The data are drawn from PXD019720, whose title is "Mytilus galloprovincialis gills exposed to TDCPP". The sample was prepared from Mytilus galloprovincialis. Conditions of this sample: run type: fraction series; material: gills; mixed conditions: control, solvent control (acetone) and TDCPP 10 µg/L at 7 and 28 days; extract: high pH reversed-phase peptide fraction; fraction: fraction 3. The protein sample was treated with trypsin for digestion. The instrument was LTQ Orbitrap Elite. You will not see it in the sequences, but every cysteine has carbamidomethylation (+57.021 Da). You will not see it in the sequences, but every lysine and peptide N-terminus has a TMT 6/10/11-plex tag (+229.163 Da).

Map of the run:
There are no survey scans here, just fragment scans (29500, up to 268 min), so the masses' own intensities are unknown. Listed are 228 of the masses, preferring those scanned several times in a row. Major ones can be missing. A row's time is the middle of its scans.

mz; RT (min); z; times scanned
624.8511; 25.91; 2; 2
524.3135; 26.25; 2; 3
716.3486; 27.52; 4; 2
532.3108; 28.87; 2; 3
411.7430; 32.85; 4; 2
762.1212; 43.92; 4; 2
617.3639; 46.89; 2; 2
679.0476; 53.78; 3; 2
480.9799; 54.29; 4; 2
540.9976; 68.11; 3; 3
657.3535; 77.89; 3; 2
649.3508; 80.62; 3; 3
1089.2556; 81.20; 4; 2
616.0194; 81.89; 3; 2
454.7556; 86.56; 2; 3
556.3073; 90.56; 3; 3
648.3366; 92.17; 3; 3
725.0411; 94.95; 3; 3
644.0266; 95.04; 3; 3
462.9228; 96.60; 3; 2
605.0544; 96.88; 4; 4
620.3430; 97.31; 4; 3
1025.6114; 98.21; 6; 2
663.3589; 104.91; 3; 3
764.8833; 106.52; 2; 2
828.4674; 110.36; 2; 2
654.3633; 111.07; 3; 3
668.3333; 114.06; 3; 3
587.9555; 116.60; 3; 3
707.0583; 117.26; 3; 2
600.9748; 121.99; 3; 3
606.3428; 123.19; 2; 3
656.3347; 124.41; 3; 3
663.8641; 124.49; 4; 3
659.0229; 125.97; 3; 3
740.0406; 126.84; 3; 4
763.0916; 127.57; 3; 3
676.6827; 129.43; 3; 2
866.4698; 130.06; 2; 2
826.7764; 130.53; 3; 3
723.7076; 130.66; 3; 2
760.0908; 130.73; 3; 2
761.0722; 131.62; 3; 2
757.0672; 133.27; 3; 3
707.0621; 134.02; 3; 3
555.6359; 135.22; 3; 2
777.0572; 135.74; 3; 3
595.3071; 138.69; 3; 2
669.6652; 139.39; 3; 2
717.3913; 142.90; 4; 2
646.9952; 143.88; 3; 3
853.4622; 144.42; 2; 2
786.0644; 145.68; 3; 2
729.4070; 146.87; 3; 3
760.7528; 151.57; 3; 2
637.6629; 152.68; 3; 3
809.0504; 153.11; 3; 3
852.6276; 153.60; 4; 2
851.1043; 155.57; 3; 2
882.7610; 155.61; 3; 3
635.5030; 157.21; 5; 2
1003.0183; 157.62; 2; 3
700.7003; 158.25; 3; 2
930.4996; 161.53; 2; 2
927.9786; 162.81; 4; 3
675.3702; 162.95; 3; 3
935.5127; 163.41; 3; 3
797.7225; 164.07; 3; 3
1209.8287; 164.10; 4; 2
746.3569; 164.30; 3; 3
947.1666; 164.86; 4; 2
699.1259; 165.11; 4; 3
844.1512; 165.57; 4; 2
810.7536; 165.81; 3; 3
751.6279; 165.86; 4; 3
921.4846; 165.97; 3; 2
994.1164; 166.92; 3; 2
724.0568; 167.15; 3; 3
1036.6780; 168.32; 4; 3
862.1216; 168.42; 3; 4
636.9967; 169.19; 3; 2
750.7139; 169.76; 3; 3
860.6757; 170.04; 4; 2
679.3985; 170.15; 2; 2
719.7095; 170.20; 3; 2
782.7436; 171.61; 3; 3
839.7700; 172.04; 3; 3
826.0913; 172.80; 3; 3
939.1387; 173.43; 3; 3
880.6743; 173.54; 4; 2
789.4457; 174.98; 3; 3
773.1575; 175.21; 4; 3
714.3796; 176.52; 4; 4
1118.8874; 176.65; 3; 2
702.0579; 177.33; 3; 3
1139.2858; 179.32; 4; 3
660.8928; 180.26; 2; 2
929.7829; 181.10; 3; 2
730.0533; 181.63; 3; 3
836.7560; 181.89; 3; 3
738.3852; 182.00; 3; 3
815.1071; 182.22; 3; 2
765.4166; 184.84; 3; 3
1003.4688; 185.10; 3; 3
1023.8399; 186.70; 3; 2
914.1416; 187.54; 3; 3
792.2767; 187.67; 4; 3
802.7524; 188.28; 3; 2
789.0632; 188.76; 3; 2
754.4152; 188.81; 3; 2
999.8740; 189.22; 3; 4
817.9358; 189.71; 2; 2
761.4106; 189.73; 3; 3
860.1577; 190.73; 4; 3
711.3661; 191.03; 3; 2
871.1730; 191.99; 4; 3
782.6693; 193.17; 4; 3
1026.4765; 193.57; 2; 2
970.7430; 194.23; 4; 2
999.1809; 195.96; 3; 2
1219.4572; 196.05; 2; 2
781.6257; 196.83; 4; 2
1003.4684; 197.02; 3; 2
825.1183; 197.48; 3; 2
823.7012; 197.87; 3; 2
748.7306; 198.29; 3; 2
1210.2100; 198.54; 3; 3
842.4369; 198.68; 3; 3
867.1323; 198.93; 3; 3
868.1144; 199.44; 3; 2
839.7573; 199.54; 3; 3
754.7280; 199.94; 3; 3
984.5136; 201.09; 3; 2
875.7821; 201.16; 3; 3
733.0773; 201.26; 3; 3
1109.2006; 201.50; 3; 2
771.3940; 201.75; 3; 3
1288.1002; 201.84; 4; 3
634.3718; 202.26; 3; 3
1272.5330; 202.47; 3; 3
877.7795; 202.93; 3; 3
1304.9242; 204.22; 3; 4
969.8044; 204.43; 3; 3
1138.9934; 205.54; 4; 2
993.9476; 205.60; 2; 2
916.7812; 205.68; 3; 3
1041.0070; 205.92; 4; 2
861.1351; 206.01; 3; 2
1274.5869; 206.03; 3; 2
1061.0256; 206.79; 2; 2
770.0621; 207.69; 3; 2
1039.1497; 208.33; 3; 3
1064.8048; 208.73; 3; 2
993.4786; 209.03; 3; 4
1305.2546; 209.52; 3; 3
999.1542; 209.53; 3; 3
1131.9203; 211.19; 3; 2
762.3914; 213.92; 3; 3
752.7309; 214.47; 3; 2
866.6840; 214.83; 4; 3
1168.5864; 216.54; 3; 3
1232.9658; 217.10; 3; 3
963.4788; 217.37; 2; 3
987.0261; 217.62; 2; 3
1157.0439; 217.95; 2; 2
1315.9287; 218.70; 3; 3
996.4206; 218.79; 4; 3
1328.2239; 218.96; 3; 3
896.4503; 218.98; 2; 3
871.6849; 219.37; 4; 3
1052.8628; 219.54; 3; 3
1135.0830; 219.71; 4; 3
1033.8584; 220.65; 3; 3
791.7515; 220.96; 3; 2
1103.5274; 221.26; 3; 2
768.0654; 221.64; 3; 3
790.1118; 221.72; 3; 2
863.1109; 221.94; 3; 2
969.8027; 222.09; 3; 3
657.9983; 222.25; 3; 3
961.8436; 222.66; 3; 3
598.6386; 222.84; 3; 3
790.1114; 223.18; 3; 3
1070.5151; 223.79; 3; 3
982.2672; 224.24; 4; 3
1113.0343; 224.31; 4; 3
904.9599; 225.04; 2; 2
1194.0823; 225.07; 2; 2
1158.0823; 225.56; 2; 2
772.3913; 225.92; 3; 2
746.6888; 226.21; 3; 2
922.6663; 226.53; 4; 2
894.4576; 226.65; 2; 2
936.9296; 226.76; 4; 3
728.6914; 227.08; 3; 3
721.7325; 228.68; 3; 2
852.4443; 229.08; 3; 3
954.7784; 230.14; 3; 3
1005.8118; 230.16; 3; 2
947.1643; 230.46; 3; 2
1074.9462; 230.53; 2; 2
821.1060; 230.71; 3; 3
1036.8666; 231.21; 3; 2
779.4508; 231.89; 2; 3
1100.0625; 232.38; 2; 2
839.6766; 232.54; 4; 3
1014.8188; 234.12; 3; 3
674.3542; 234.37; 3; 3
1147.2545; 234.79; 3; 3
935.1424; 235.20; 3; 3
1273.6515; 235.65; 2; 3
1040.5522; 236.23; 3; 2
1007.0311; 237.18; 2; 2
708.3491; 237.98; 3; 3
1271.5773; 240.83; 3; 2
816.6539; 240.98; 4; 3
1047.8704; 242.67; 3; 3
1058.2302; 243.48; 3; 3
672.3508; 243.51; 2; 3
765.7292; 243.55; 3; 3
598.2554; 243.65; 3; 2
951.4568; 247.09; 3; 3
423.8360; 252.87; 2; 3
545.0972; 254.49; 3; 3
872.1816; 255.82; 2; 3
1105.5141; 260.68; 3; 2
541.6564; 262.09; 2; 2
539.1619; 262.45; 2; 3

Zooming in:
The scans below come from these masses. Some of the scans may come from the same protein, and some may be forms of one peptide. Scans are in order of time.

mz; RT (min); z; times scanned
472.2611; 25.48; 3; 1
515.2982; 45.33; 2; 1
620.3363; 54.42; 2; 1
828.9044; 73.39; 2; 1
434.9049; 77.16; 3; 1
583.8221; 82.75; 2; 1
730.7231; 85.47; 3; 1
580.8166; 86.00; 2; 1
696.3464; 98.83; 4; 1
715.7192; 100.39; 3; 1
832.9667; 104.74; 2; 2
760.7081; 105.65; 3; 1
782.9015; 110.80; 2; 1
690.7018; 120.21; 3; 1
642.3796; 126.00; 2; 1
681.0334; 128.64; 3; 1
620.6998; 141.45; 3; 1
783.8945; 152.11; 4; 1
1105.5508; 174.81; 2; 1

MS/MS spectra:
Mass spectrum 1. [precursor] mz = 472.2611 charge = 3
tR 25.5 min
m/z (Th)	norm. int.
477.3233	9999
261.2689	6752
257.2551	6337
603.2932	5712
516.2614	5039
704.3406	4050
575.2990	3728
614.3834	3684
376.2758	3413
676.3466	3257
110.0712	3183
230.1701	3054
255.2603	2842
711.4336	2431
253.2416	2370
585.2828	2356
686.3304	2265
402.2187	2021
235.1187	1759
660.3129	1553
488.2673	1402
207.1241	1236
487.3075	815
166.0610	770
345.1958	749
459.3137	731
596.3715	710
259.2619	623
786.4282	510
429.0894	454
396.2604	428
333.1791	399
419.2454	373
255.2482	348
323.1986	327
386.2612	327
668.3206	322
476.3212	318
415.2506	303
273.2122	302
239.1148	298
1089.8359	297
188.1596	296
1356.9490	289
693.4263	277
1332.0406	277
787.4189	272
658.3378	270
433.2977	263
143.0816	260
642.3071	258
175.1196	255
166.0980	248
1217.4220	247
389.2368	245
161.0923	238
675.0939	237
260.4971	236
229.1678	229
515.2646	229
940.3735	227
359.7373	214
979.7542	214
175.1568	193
Marked peaks: 110.0712 (Imm-H); 207.1241 (internal-PH-CO); 230.1701 (intact tag); 235.1187 (internal-PH); 239.1148 (internal-HT); 345.1958 (b1); 376.2758 (y1); 402.2187 (b2); 459.3137 (y2-H2O); 477.3233 (y2); 488.2673 (a3); 516.2614 (b3); 575.2990 (a4); 585.2828 (b4-H2O); 596.3715 (y3-H2O); 603.2932 (b4); 614.3834 (y3); 676.3466 (a5); 686.3304 (b5-H2O); 693.4263 (y4-H2O); 704.3406 (b5); 711.4336 (y4)
Interpretation: DGNSTPHTK [high]
Protein: VWFC domain-containing protein (MGAL_10B074676, A0A8B6EZH8)

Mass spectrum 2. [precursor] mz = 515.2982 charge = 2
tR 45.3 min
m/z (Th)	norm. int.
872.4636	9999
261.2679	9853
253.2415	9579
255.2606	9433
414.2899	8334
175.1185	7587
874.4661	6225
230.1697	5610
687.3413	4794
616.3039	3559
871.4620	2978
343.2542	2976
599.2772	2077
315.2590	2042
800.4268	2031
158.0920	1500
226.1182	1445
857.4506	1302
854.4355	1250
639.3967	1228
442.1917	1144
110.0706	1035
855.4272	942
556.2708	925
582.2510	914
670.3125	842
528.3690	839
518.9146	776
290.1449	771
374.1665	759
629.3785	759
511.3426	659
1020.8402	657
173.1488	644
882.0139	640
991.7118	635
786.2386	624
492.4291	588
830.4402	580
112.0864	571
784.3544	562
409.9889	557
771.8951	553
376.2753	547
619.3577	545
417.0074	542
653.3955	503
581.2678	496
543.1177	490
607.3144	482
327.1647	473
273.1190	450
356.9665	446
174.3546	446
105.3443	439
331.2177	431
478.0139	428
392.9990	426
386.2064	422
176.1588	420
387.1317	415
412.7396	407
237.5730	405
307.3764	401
Marked peaks: 112.0864 (Imm-R-NH3); 158.0920 (y1-NH3); 175.1185 (y1); 230.1697 (intact tag); 273.1190 (y2-NH3); 290.1449 (y2); 315.2590 (a1); 327.1647 (internal-PQT); 343.2542 (b1); 374.1665 (y3-NH3); 414.2899 (b2); 442.1917 (internal-PQTD); 511.3426 (b3); 599.2772 (y5-NH3); 616.3039 (y5); 639.3967 (b4); 670.3125 (y6-NH3); 687.3413 (y6)
Interpretation: LAPQTDR [high]
Protein: Uncharacterized protein (MGAL_10B033650, A0A8B6G177)

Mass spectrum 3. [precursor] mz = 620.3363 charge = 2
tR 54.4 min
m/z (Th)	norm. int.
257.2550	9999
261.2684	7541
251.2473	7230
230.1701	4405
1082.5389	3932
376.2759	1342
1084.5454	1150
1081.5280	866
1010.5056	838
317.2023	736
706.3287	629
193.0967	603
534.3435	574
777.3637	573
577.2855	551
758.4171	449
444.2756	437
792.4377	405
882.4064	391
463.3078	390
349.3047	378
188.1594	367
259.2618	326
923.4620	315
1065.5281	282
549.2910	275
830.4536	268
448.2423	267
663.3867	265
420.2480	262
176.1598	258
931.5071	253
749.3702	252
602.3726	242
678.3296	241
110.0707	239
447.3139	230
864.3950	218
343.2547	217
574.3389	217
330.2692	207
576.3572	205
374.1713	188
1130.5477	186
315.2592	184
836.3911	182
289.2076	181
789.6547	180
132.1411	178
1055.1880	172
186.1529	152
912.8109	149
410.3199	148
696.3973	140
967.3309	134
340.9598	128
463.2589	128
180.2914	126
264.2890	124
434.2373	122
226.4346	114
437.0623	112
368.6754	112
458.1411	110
Marked peaks: 230.1701 (intact tag); 289.2076 (a1); 317.2023 (b1); 376.2759 (y1); 420.2480 (a2); 448.2423 (b2); 463.3078 (y2); 534.3435 (y3); 549.2910 (a3); 577.2855 (b3); 663.3867 (y4); 678.3296 (a4); 706.3287 (b4); 749.3702 (a5); 777.3637 (b5); 864.3950 (b6); 923.4620 (y6)
Interpretation: SMEEASK [fairly high]
Protein: glycylpeptide N-tetradecanoyltransferase (MGAL_10B023988, A0A8B6H4W7)

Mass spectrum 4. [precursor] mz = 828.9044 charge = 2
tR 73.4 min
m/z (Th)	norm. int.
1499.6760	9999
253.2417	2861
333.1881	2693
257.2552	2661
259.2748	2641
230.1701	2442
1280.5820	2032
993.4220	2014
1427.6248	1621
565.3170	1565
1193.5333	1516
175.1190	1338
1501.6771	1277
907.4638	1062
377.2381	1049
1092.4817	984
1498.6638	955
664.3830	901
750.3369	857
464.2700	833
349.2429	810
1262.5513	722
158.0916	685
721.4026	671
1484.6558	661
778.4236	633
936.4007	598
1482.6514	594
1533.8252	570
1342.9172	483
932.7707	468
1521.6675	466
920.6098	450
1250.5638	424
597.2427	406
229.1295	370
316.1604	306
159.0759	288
Marked peaks: 158.0916 (y1-NH3); 159.0759 (internal-SA); 175.1190 (y1); 229.1295 (y2-NH3); 230.1701 (intact tag); 316.1604 (y3-NH3); 333.1881 (y3); 349.2429 (a1); 377.2381 (b1); 464.2700 (b2); 565.3170 (b3); 664.3830 (b4); 721.4026 (b5); 750.3369 (y8); 778.4236 (b6); 907.4638 (b7); 936.4007 (y10); 993.4220 (y11); 1092.4817 (y12); 1193.5333 (y13); 1262.5513 (y14-H2O); 1280.5820 (y14)
Interpretation: FSTVGGESGSADSAR [high]
Protein: Catalase (MGAL_10B010952, A0A8B6BJ32)

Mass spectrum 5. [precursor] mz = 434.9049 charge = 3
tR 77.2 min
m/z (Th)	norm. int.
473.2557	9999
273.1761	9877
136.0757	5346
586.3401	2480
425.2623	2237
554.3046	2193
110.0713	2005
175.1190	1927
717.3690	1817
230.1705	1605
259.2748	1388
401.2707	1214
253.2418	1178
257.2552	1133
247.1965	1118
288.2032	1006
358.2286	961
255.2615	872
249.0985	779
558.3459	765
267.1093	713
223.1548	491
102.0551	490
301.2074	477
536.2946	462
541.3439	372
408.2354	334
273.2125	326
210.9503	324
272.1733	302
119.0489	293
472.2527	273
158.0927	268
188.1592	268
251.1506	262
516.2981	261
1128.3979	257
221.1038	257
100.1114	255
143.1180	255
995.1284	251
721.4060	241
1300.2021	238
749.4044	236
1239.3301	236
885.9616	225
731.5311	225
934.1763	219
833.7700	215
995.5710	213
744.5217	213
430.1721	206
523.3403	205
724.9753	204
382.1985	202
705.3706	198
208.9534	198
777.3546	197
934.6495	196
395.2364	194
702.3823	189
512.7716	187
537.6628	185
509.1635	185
Marked peaks: 102.0551 (Imm-E); 110.0713 (Imm-H); 136.0757 (Imm-Y); 158.0927 (y1-NH3); 175.1190 (y1); 223.1548 (internal-HI-CO); 230.1705 (intact tag); 249.0985 (internal-EH-H2O); 251.1506 (internal-HI); 267.1093 (internal-EH); 273.2125 (a1); 288.2032 (y2); 301.2074 (b1); 358.2286 (b2); 408.2354 (y3-NH3); 425.2623 (y3); 430.1721 (internal-YEH); 473.2557 (b3); 536.2946 (y4-H2O); 554.3046 (y4); 558.3459 (a4); 586.3401 (b4); 717.3690 (y5); 721.4060 (a5); 749.4044 (b5)
Interpretation: AGDLYEHIR [high]
Protein: Intraflagellar transport protein 172 (MGAL_10B023766, A0A8B6CL25)

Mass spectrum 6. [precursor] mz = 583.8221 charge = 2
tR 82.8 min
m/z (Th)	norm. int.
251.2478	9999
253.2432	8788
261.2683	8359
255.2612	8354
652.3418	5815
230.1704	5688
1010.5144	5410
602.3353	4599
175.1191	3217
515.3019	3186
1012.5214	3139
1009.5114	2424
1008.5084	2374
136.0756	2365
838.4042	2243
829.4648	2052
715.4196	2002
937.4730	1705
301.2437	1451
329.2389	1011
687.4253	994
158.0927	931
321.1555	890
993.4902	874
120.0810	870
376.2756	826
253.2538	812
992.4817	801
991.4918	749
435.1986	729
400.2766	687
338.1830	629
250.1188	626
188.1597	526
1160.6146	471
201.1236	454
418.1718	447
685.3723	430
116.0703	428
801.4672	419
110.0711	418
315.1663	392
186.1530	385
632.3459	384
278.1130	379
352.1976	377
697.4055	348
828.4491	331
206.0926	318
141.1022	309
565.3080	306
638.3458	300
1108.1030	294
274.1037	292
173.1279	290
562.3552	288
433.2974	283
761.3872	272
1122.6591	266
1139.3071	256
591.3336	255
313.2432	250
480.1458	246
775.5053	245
Marked peaks: 136.0756 (Imm-Y); 158.0927 (y1-NH3); 175.1191 (y1); 230.1704 (intact tag); 274.1037 (internal-ADS); 301.2437 (a1); 315.1663 (internal-SLN); 321.1555 (y2-NH3); 329.2389 (b1); 338.1830 (y2); 400.2766 (b2); 435.1986 (y3-NH3); 515.3019 (b3); 565.3080 (y4); 602.3353 (b4); 652.3418 (y5); 687.4253 (a5); 697.4055 (b5-H2O); 715.4196 (b5); 801.4672 (a6); 829.4648 (b6); 838.4042 (y7)
Interpretation: VADSLNYR [high]
Protein: Doublecortin domain-containing protein (MGAL_10B071008, A0A8B6FSL6)

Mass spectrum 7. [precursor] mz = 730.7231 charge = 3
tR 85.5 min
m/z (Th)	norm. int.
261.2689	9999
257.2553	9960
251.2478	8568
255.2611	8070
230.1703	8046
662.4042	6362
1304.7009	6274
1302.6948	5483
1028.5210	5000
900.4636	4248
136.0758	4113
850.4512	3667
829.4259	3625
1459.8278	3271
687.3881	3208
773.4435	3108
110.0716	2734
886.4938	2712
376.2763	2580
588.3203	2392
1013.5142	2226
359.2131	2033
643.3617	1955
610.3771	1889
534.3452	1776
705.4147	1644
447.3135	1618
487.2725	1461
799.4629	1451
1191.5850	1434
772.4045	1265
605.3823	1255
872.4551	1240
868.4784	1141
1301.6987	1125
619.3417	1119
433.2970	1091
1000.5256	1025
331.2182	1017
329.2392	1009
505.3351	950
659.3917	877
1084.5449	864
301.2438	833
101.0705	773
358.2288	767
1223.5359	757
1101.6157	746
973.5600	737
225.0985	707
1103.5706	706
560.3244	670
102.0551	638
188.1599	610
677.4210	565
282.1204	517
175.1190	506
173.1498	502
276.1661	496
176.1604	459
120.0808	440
Marked peaks: 101.0705 (Imm-Q); 102.0551 (Imm-E); 110.0716 (Imm-H); 136.0758 (Imm-Y); 230.1703 (intact tag); 282.1204 (internal-SHG); 301.2438 (a1); 329.2392 (b1); 376.2763 (y1); 433.2970 (y2); 534.3452 (y3); 605.3823 (y4); 643.3617 (b4); 662.4042 (y5); 772.4045 (b5); 799.4629 (y6); 829.4259 (b6); 868.4784 (y7-H2O); 886.4938 (y7); 900.4636 (b7); 1000.5256 (a8); 1028.5210 (b8); 1191.5850 (b9)
Interpretation: VANEEGAQYISHGATGK [high]
Protein: Argininosuccinate synthase (MGAL_10B048083, A0A8B6HSX4)

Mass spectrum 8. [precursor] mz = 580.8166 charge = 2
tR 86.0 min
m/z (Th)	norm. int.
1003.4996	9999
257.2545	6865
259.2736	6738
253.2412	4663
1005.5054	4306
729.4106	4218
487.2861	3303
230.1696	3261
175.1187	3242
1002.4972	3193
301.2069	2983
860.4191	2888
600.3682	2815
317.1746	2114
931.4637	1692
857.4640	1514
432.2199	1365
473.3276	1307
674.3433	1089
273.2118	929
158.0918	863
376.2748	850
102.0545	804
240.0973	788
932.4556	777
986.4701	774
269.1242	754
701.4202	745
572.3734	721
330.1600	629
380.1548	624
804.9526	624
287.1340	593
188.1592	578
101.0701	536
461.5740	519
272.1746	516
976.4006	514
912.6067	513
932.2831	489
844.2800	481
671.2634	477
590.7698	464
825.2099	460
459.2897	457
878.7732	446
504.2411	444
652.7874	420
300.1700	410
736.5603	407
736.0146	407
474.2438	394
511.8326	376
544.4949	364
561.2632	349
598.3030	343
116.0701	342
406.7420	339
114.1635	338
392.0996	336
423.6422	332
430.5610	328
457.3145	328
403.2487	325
Marked peaks: 101.0701 (Imm-Q); 102.0545 (Imm-E); 158.0918 (y1-NH3); 175.1187 (y1); 230.1696 (intact tag); 273.2118 (a1); 287.1340 (y2-NH3); 301.2069 (b1); 432.2199 (y3); 459.2897 (a2); 487.2861 (b2); 561.2632 (y4); 572.3734 (a3); 600.3682 (b3); 674.3433 (y5); 701.4202 (a4); 729.4106 (b4); 857.4640 (b5); 860.4191 (y6)
Interpretation: AWIEQER [high]
Protein: Uncharacterized protein (MGAL_10B075733, A0A8B6D3W7)

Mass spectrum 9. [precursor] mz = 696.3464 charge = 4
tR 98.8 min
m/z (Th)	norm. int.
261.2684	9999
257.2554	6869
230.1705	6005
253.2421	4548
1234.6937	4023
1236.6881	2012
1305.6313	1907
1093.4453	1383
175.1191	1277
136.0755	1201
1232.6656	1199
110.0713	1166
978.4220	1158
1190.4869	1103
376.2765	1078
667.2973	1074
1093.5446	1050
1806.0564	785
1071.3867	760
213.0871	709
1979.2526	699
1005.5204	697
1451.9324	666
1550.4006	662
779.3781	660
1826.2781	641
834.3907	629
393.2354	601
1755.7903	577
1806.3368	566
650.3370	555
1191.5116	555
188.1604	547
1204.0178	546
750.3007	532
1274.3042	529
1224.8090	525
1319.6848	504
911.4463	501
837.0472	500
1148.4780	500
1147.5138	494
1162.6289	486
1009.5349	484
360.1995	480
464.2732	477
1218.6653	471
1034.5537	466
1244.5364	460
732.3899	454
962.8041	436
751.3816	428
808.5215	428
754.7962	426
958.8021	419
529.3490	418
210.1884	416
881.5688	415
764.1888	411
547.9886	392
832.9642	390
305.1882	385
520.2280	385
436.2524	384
Marked peaks: 136.0755 (Imm-Y); 175.1191 (y1); 230.1705 (intact tag); 360.1995 (y3); 393.2354 (b1); 464.2732 (b2); 520.2280 (y4); 650.3370 (b4); 667.2973 (y5); 751.3816 (a5); 779.3781 (b5); 978.4220 (y8-NH3); 1093.4453 (y9-NH3); 1190.4869 (y10-NH3); 1232.6656 (b7-H2O)
Interpretation: YAEGENKPDLPN[Deamidated]GDRFCNAR [fairly high]
Protein: VWFC domain-containing protein (MGAL_10B074676, A0A8B6EZH8)

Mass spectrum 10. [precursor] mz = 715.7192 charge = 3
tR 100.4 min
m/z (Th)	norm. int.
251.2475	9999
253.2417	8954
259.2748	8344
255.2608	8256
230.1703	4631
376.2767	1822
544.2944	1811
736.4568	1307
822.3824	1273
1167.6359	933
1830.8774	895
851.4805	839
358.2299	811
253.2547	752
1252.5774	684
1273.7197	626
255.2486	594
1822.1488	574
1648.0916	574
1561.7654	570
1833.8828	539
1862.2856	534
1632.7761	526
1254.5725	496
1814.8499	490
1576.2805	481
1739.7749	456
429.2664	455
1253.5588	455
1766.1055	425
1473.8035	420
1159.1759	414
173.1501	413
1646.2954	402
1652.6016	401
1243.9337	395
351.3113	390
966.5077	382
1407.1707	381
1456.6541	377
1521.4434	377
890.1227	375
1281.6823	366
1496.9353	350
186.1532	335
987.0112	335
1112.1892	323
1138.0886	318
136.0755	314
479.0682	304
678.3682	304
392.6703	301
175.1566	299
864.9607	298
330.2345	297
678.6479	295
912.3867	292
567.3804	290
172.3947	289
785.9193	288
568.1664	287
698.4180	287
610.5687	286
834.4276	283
Marked peaks: 136.0755 (Imm-Y); 230.1703 (intact tag); 330.2345 (a1); 358.2299 (b1); 376.2767 (y1); 429.2664 (b2); 544.2944 (b3); 736.4568 (y5); 822.3824 (b5); 851.4805 (y6); 966.5077 (y7)
Interpretation: QADYDKDDGGVFK [fairly high]
Protein: Doublecortin domain-containing protein (MGAL_10B071008, A0A8B6FSL6)

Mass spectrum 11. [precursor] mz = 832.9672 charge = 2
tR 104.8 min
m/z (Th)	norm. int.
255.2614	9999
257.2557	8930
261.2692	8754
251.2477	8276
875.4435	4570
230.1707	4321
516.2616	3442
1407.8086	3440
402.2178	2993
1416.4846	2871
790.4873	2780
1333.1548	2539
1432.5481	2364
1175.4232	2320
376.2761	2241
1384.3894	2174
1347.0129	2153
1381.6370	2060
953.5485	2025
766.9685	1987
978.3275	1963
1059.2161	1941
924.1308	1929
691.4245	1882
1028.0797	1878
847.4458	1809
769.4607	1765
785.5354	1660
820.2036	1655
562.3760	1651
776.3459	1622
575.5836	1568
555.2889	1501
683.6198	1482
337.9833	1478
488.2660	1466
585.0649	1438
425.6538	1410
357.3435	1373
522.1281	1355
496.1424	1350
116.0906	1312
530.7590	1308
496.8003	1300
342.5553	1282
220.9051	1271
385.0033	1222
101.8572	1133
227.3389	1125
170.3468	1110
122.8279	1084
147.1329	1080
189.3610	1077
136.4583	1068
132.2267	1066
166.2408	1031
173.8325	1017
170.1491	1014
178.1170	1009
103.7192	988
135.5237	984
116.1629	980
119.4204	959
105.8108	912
Marked peaks: 230.1707 (intact tag); 376.2761 (y1); 402.2178 (b2); 488.2660 (a3); 516.2616 (b3); 562.3760 (y3); 691.4245 (y4); 790.4873 (y5); 847.4458 (a6); 875.4435 (b6); 953.5485 (y6)
Interpretation: GDNPVYVESVK [high]
Protein: Rho guanine nucleotide exchange factor 11 (MGAL_10B086402, A0A8B6DSP0)

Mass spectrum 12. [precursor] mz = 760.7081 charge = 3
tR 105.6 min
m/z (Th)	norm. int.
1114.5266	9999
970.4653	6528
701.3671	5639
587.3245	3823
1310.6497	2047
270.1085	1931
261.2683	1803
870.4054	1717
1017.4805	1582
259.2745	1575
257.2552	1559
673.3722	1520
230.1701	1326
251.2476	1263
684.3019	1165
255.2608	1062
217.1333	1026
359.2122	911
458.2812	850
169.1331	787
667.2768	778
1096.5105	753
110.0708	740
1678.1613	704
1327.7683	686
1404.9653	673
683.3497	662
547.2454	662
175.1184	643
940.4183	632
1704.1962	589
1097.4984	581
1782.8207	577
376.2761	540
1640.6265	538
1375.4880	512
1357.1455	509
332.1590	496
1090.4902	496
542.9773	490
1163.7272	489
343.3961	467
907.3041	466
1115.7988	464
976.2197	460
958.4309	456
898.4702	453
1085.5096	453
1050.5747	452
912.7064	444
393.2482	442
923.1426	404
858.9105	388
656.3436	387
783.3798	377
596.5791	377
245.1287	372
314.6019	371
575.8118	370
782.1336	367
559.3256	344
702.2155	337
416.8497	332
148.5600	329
Marked peaks: 110.0708 (Imm-H); 175.1184 (y1); 217.1333 (internal-PF-CO); 230.1701 (intact tag); 245.1287 (internal-PF); 270.1085 (internal-PGD); 332.1590 (internal-PFS); 359.2122 (b1); 458.2812 (b2); 547.2454 (y4); 559.3256 (a3); 587.3245 (b3); 667.2768 (y5-NH3); 673.3722 (a4); 683.3497 (b4-H2O); 684.3019 (y5); 701.3671 (b4); 783.3798 (y6); 870.4054 (y7); 970.4653 (b7); 1017.4805 (y8); 1096.5105 (y9-H2O); 1097.4984 (y9-NH3); 1114.5266 (y9); 1310.6497 (y11)
Interpretation: EVENPGDPVPFSVHEQDR [high]
Protein: Importin-7 (MGAL_10B021751, A0A8B6CT69)

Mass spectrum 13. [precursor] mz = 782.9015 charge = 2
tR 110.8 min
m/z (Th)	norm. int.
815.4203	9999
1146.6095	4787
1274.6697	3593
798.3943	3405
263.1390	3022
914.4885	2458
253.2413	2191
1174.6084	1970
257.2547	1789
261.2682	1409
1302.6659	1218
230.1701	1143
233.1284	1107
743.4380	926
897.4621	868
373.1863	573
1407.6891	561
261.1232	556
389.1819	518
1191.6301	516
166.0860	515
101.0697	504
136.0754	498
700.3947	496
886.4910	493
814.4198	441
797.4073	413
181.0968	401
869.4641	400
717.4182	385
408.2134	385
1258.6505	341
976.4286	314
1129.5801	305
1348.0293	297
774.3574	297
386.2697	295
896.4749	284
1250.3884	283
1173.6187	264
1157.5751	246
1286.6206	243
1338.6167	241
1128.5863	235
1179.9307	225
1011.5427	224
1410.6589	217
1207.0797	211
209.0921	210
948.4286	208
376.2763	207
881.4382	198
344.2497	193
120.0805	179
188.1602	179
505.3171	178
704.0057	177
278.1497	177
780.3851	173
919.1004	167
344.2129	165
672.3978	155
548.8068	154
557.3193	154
Marked peaks: 101.0697 (Imm-Q); 120.0805 (Imm-F); 136.0754 (Imm-Y); 166.0860 (y1); 230.1701 (intact tag); 233.1284 (internal-PY-CO); 261.1232 (internal-PY); 263.1390 (y2); 373.1863 (y3-H2O); 386.2697 (b1); 389.1819 (internal-PYQ); 408.2134 (b5^2); 672.3978 (a4); 700.3947 (b4); 797.4073 (b5-H2O); 798.3943 (b5-NH3); 815.4203 (b5); 886.4910 (a6); 896.4749 (b6-H2O); 897.4621 (b6-NH3); 914.4885 (b6); 1011.5427 (b7); 1146.6095 (a8); 1157.5751 (b8-NH3); 1174.6084 (b8); 1274.6697 (a9); 1302.6659 (b9)
Interpretation: RGQEDVPYQPF [high]
Protein: Secreted protein (MGAL_10B009658, A0A8B6EPU2)

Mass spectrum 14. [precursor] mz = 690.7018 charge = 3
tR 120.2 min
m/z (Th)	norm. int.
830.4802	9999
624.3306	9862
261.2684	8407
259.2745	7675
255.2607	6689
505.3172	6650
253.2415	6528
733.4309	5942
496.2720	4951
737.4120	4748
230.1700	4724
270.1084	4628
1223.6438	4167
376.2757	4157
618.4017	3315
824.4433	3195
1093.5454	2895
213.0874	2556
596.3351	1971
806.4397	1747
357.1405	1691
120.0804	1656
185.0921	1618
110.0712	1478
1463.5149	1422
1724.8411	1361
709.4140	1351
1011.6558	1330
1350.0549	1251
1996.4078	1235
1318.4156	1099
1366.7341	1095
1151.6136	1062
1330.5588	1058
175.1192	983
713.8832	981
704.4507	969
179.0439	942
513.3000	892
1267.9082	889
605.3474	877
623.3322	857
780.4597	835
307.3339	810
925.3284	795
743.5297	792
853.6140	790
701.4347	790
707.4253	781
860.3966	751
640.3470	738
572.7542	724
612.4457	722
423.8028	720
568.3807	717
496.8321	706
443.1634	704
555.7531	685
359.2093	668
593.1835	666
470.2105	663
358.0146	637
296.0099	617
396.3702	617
Marked peaks: 110.0712 (Imm-H); 120.0804 (Imm-F); 185.0921 (internal-SP); 213.0874 (internal-PD); 230.1700 (intact tag); 270.1084 (internal-PGD); 357.1405 (internal-SPGD); 359.2093 (b1); 376.2757 (y1); 496.2720 (b2); 505.3172 (y2); 596.3351 (a3); 618.4017 (y3); 624.3306 (b3); 709.4140 (a4); 733.4309 (y4); 737.4120 (b4); 806.4397 (b5-H2O); 824.4433 (b5); 830.4802 (y5); 1093.5454 (b8)
Interpretation: EHQISPGDFPDIEK [high]
Protein: EH domain-containing protein 1 (MGAL_10B084534, A0A8B6D865)

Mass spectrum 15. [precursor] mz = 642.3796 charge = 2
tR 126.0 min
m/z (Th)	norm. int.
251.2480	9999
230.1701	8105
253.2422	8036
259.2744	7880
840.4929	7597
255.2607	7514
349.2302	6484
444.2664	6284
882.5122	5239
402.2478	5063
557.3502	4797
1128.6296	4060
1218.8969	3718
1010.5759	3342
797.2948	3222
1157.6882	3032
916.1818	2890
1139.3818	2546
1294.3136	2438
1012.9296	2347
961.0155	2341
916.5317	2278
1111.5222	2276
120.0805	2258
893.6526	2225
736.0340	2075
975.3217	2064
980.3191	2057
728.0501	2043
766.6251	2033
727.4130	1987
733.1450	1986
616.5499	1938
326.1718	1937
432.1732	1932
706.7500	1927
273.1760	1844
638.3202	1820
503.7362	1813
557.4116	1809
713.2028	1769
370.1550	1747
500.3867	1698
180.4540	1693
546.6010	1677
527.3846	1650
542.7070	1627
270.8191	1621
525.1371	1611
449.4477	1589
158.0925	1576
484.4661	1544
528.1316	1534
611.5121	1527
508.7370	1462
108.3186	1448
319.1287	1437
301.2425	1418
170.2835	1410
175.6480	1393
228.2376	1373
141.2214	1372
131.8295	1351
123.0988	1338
Marked peaks: 158.0925 (y1-NH3); 230.1701 (intact tag); 301.2425 (a1); 326.1718 (internal-DLP); 402.2478 (y3); 444.2664 (b2); 557.3502 (b3); 727.4130 (y6); 840.4929 (y7); 882.5122 (b6); 1010.5759 (b7)
Interpretation: VDLPIDQVR [fairly high]
Protein: Doublecortin domain-containing protein (MGAL_10B071008, A0A8B6FSL6)

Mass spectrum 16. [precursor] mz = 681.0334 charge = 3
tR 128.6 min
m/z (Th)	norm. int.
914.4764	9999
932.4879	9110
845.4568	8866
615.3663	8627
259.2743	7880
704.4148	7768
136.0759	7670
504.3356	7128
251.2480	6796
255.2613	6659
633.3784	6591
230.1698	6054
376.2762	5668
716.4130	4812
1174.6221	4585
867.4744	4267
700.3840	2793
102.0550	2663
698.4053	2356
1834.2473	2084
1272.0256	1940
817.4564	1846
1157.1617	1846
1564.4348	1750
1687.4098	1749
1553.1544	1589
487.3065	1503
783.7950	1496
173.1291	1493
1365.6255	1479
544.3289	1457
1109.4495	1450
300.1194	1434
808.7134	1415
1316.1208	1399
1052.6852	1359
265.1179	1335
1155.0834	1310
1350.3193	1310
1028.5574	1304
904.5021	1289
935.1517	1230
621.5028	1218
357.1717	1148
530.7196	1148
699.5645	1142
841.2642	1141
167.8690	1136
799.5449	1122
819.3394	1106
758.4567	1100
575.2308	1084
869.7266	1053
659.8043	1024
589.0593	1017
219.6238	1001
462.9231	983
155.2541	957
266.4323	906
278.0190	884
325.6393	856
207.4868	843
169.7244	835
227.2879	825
Marked peaks: 102.0550 (Imm-E); 136.0759 (Imm-Y); 230.1698 (intact tag); 376.2762 (y1); 487.3065 (y2-NH3); 504.3356 (y2); 544.3289 (b3); 615.3663 (b4); 633.3784 (y3); 698.4053 (b5-H2O); 704.4148 (y4); 716.4130 (b5); 817.4564 (a6); 845.4568 (b6); 867.4744 (y5); 914.4764 (b7-H2O); 932.4879 (b7); 1174.6221 (b9)
Interpretation: INSATESLEYAEQK [high]
Protein: Guanylate kinase (MGAL_10B000335, A0A8B6E4G6)

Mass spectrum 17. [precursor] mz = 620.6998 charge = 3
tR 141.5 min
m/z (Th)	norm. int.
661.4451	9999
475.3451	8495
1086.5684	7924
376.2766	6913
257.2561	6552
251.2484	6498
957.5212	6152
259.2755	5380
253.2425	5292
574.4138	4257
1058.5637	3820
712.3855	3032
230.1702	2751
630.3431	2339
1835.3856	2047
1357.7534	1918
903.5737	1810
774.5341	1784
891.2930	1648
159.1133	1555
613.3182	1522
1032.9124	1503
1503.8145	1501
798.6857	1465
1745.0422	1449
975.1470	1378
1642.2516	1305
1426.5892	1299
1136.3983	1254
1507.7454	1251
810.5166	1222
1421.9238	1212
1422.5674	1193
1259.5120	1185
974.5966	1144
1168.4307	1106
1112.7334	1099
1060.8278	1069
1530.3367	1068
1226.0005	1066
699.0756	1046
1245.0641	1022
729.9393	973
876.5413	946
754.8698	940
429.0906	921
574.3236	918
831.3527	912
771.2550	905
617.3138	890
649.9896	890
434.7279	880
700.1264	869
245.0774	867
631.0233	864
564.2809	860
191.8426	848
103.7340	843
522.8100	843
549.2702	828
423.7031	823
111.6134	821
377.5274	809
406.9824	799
Marked peaks: 230.1702 (intact tag); 376.2766 (y1); 475.3451 (y2); 574.4138 (y3); 613.3182 (b3-NH3); 630.3431 (b3); 661.4451 (y4); 712.3855 (b4-NH3); 774.5341 (y5); 903.5737 (y6); 957.5212 (b6); 1058.5637 (a7); 1086.5684 (b7)
Interpretation: REDVLDELSVVK [high]
Protein: Centrosomal protein CEP128 (MGAL_10B056176, A0A8B6FR98)

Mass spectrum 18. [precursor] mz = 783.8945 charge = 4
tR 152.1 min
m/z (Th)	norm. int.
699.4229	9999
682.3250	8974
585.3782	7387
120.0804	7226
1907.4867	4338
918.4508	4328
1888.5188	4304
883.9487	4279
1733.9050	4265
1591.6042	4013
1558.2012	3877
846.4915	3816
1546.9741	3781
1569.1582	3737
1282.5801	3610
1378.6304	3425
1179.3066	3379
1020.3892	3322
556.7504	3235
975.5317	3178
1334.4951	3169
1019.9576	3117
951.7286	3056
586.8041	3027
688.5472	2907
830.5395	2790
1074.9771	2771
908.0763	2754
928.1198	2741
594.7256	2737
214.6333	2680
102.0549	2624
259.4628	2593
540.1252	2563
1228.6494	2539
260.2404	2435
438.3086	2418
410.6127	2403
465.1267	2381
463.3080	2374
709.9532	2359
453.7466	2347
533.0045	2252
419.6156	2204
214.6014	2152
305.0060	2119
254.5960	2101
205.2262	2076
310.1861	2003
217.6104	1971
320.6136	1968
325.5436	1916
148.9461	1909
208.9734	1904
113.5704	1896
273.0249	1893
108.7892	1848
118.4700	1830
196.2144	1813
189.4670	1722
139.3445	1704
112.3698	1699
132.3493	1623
Marked peaks: 102.0549 (Imm-E); 120.0804 (Imm-F); 585.3782 (b3); 682.3250 (y6); 699.4229 (b4); 846.4915 (b5); 918.4508 (y8); 975.5317 (b6)
Interpretation: EIINFEEAENVNVGDLQAHVPTDHGR [low]
Protein: Twinfilin (MGAL_10B039668, A0A8B6C4B5), if the peptide is right

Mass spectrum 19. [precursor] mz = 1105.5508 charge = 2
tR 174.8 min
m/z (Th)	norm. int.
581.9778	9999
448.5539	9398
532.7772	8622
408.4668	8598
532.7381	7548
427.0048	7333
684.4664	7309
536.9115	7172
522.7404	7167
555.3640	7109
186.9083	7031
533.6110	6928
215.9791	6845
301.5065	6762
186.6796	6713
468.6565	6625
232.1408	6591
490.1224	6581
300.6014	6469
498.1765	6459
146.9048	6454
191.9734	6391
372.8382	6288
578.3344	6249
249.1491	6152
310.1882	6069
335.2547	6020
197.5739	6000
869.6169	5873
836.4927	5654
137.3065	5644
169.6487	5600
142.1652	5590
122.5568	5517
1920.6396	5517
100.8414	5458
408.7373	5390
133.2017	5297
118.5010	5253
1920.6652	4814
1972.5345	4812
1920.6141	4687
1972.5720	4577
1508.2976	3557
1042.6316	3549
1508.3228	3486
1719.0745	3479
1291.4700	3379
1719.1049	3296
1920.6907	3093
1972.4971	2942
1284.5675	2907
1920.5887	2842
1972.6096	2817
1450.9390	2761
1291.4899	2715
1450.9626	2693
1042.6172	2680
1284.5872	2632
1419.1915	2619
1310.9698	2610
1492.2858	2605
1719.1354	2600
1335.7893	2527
Marked peaks: nothing assigned
Interpretation: unidentified

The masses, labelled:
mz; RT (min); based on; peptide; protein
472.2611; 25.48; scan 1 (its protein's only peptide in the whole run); DGNSTPHTK; VWFC domain-containing protein (A0A8B6EZH8) (rests on one peptide)
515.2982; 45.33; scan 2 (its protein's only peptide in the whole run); LAPQTDR; Uncharacterized protein (A0A8B6G177) (rests on one peptide)
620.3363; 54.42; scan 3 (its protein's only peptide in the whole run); SMEEASK; glycylpeptide N-tetradecanoyltransferase (A0A8B6H4W7) (rests on one peptide)
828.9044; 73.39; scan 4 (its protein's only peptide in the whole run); FSTVGGESGSADSAR; Catalase (A0A8B6BJ32) (rests on one peptide)
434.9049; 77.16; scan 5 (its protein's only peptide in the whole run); AGDLYEHIR; Intraflagellar transport protein 172 (A0A8B6CL25) (rests on one peptide)
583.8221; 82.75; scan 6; VADSLNYR; Doublecortin domain-containing protein (A0A8B6FSL6)
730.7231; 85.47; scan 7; VANEEGAQYISHGATGK; Argininosuccinate synthase (A0A8B6HSX4)
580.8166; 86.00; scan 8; AWIEQER; Uncharacterized protein (A0A8B6D3W7)
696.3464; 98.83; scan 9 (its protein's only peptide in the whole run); YAEGENKPDLPN[Deamidated]GDRFCNAR; VWFC domain-containing protein (A0A8B6EZH8) (rests on one peptide)
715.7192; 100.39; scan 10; QADYDKDDGGVFK; Doublecortin domain-containing protein (A0A8B6FSL6)
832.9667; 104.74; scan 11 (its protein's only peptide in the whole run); GDNPVYVESVK; Rho guanine nucleotide exchange factor 11 (A0A8B6DSP0) (rests on one peptide)
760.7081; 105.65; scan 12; EVENPGDPVPFSVHEQDR; Importin-7 (A0A8B6CT69)
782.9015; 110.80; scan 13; RGQEDVPYQPF; Secreted protein (A0A8B6EPU2)
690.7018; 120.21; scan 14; EHQISPGDFPDIEK; EH domain-containing protein 1 (A0A8B6D865)
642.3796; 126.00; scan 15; VDLPIDQVR; Doublecortin domain-containing protein (A0A8B6FSL6)
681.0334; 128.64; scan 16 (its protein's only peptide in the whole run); INSATESLEYAEQK; Guanylate kinase (A0A8B6E4G6) (rests on one peptide)
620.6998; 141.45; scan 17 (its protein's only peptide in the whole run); REDVLDELSVVK; Centrosomal protein CEP128 (A0A8B6FR98) (rests on one peptide)
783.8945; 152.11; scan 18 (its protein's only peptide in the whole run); EIINFEEAENVNVGDLQAHVPTDHGR (uncertain); Twinfilin (A0A8B6C4B5), if the peptide is right (rests on one peptide)
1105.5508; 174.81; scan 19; not assigned; -

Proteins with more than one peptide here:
- Scans 1 and 9: 2 peptides of VWFC domain-containing protein (MGAL_10B074676, A0A8B6EZH8). These scans cover residues 104-123 and 185-193 of its 202 residues.
- Scans 6, 10 and 15: 3 peptides of Doublecortin domain-containing protein (MGAL_10B071008, A0A8B6FSL6). These scans cover residues 35-42, 166-178 and 200-208 of its 1431 residues.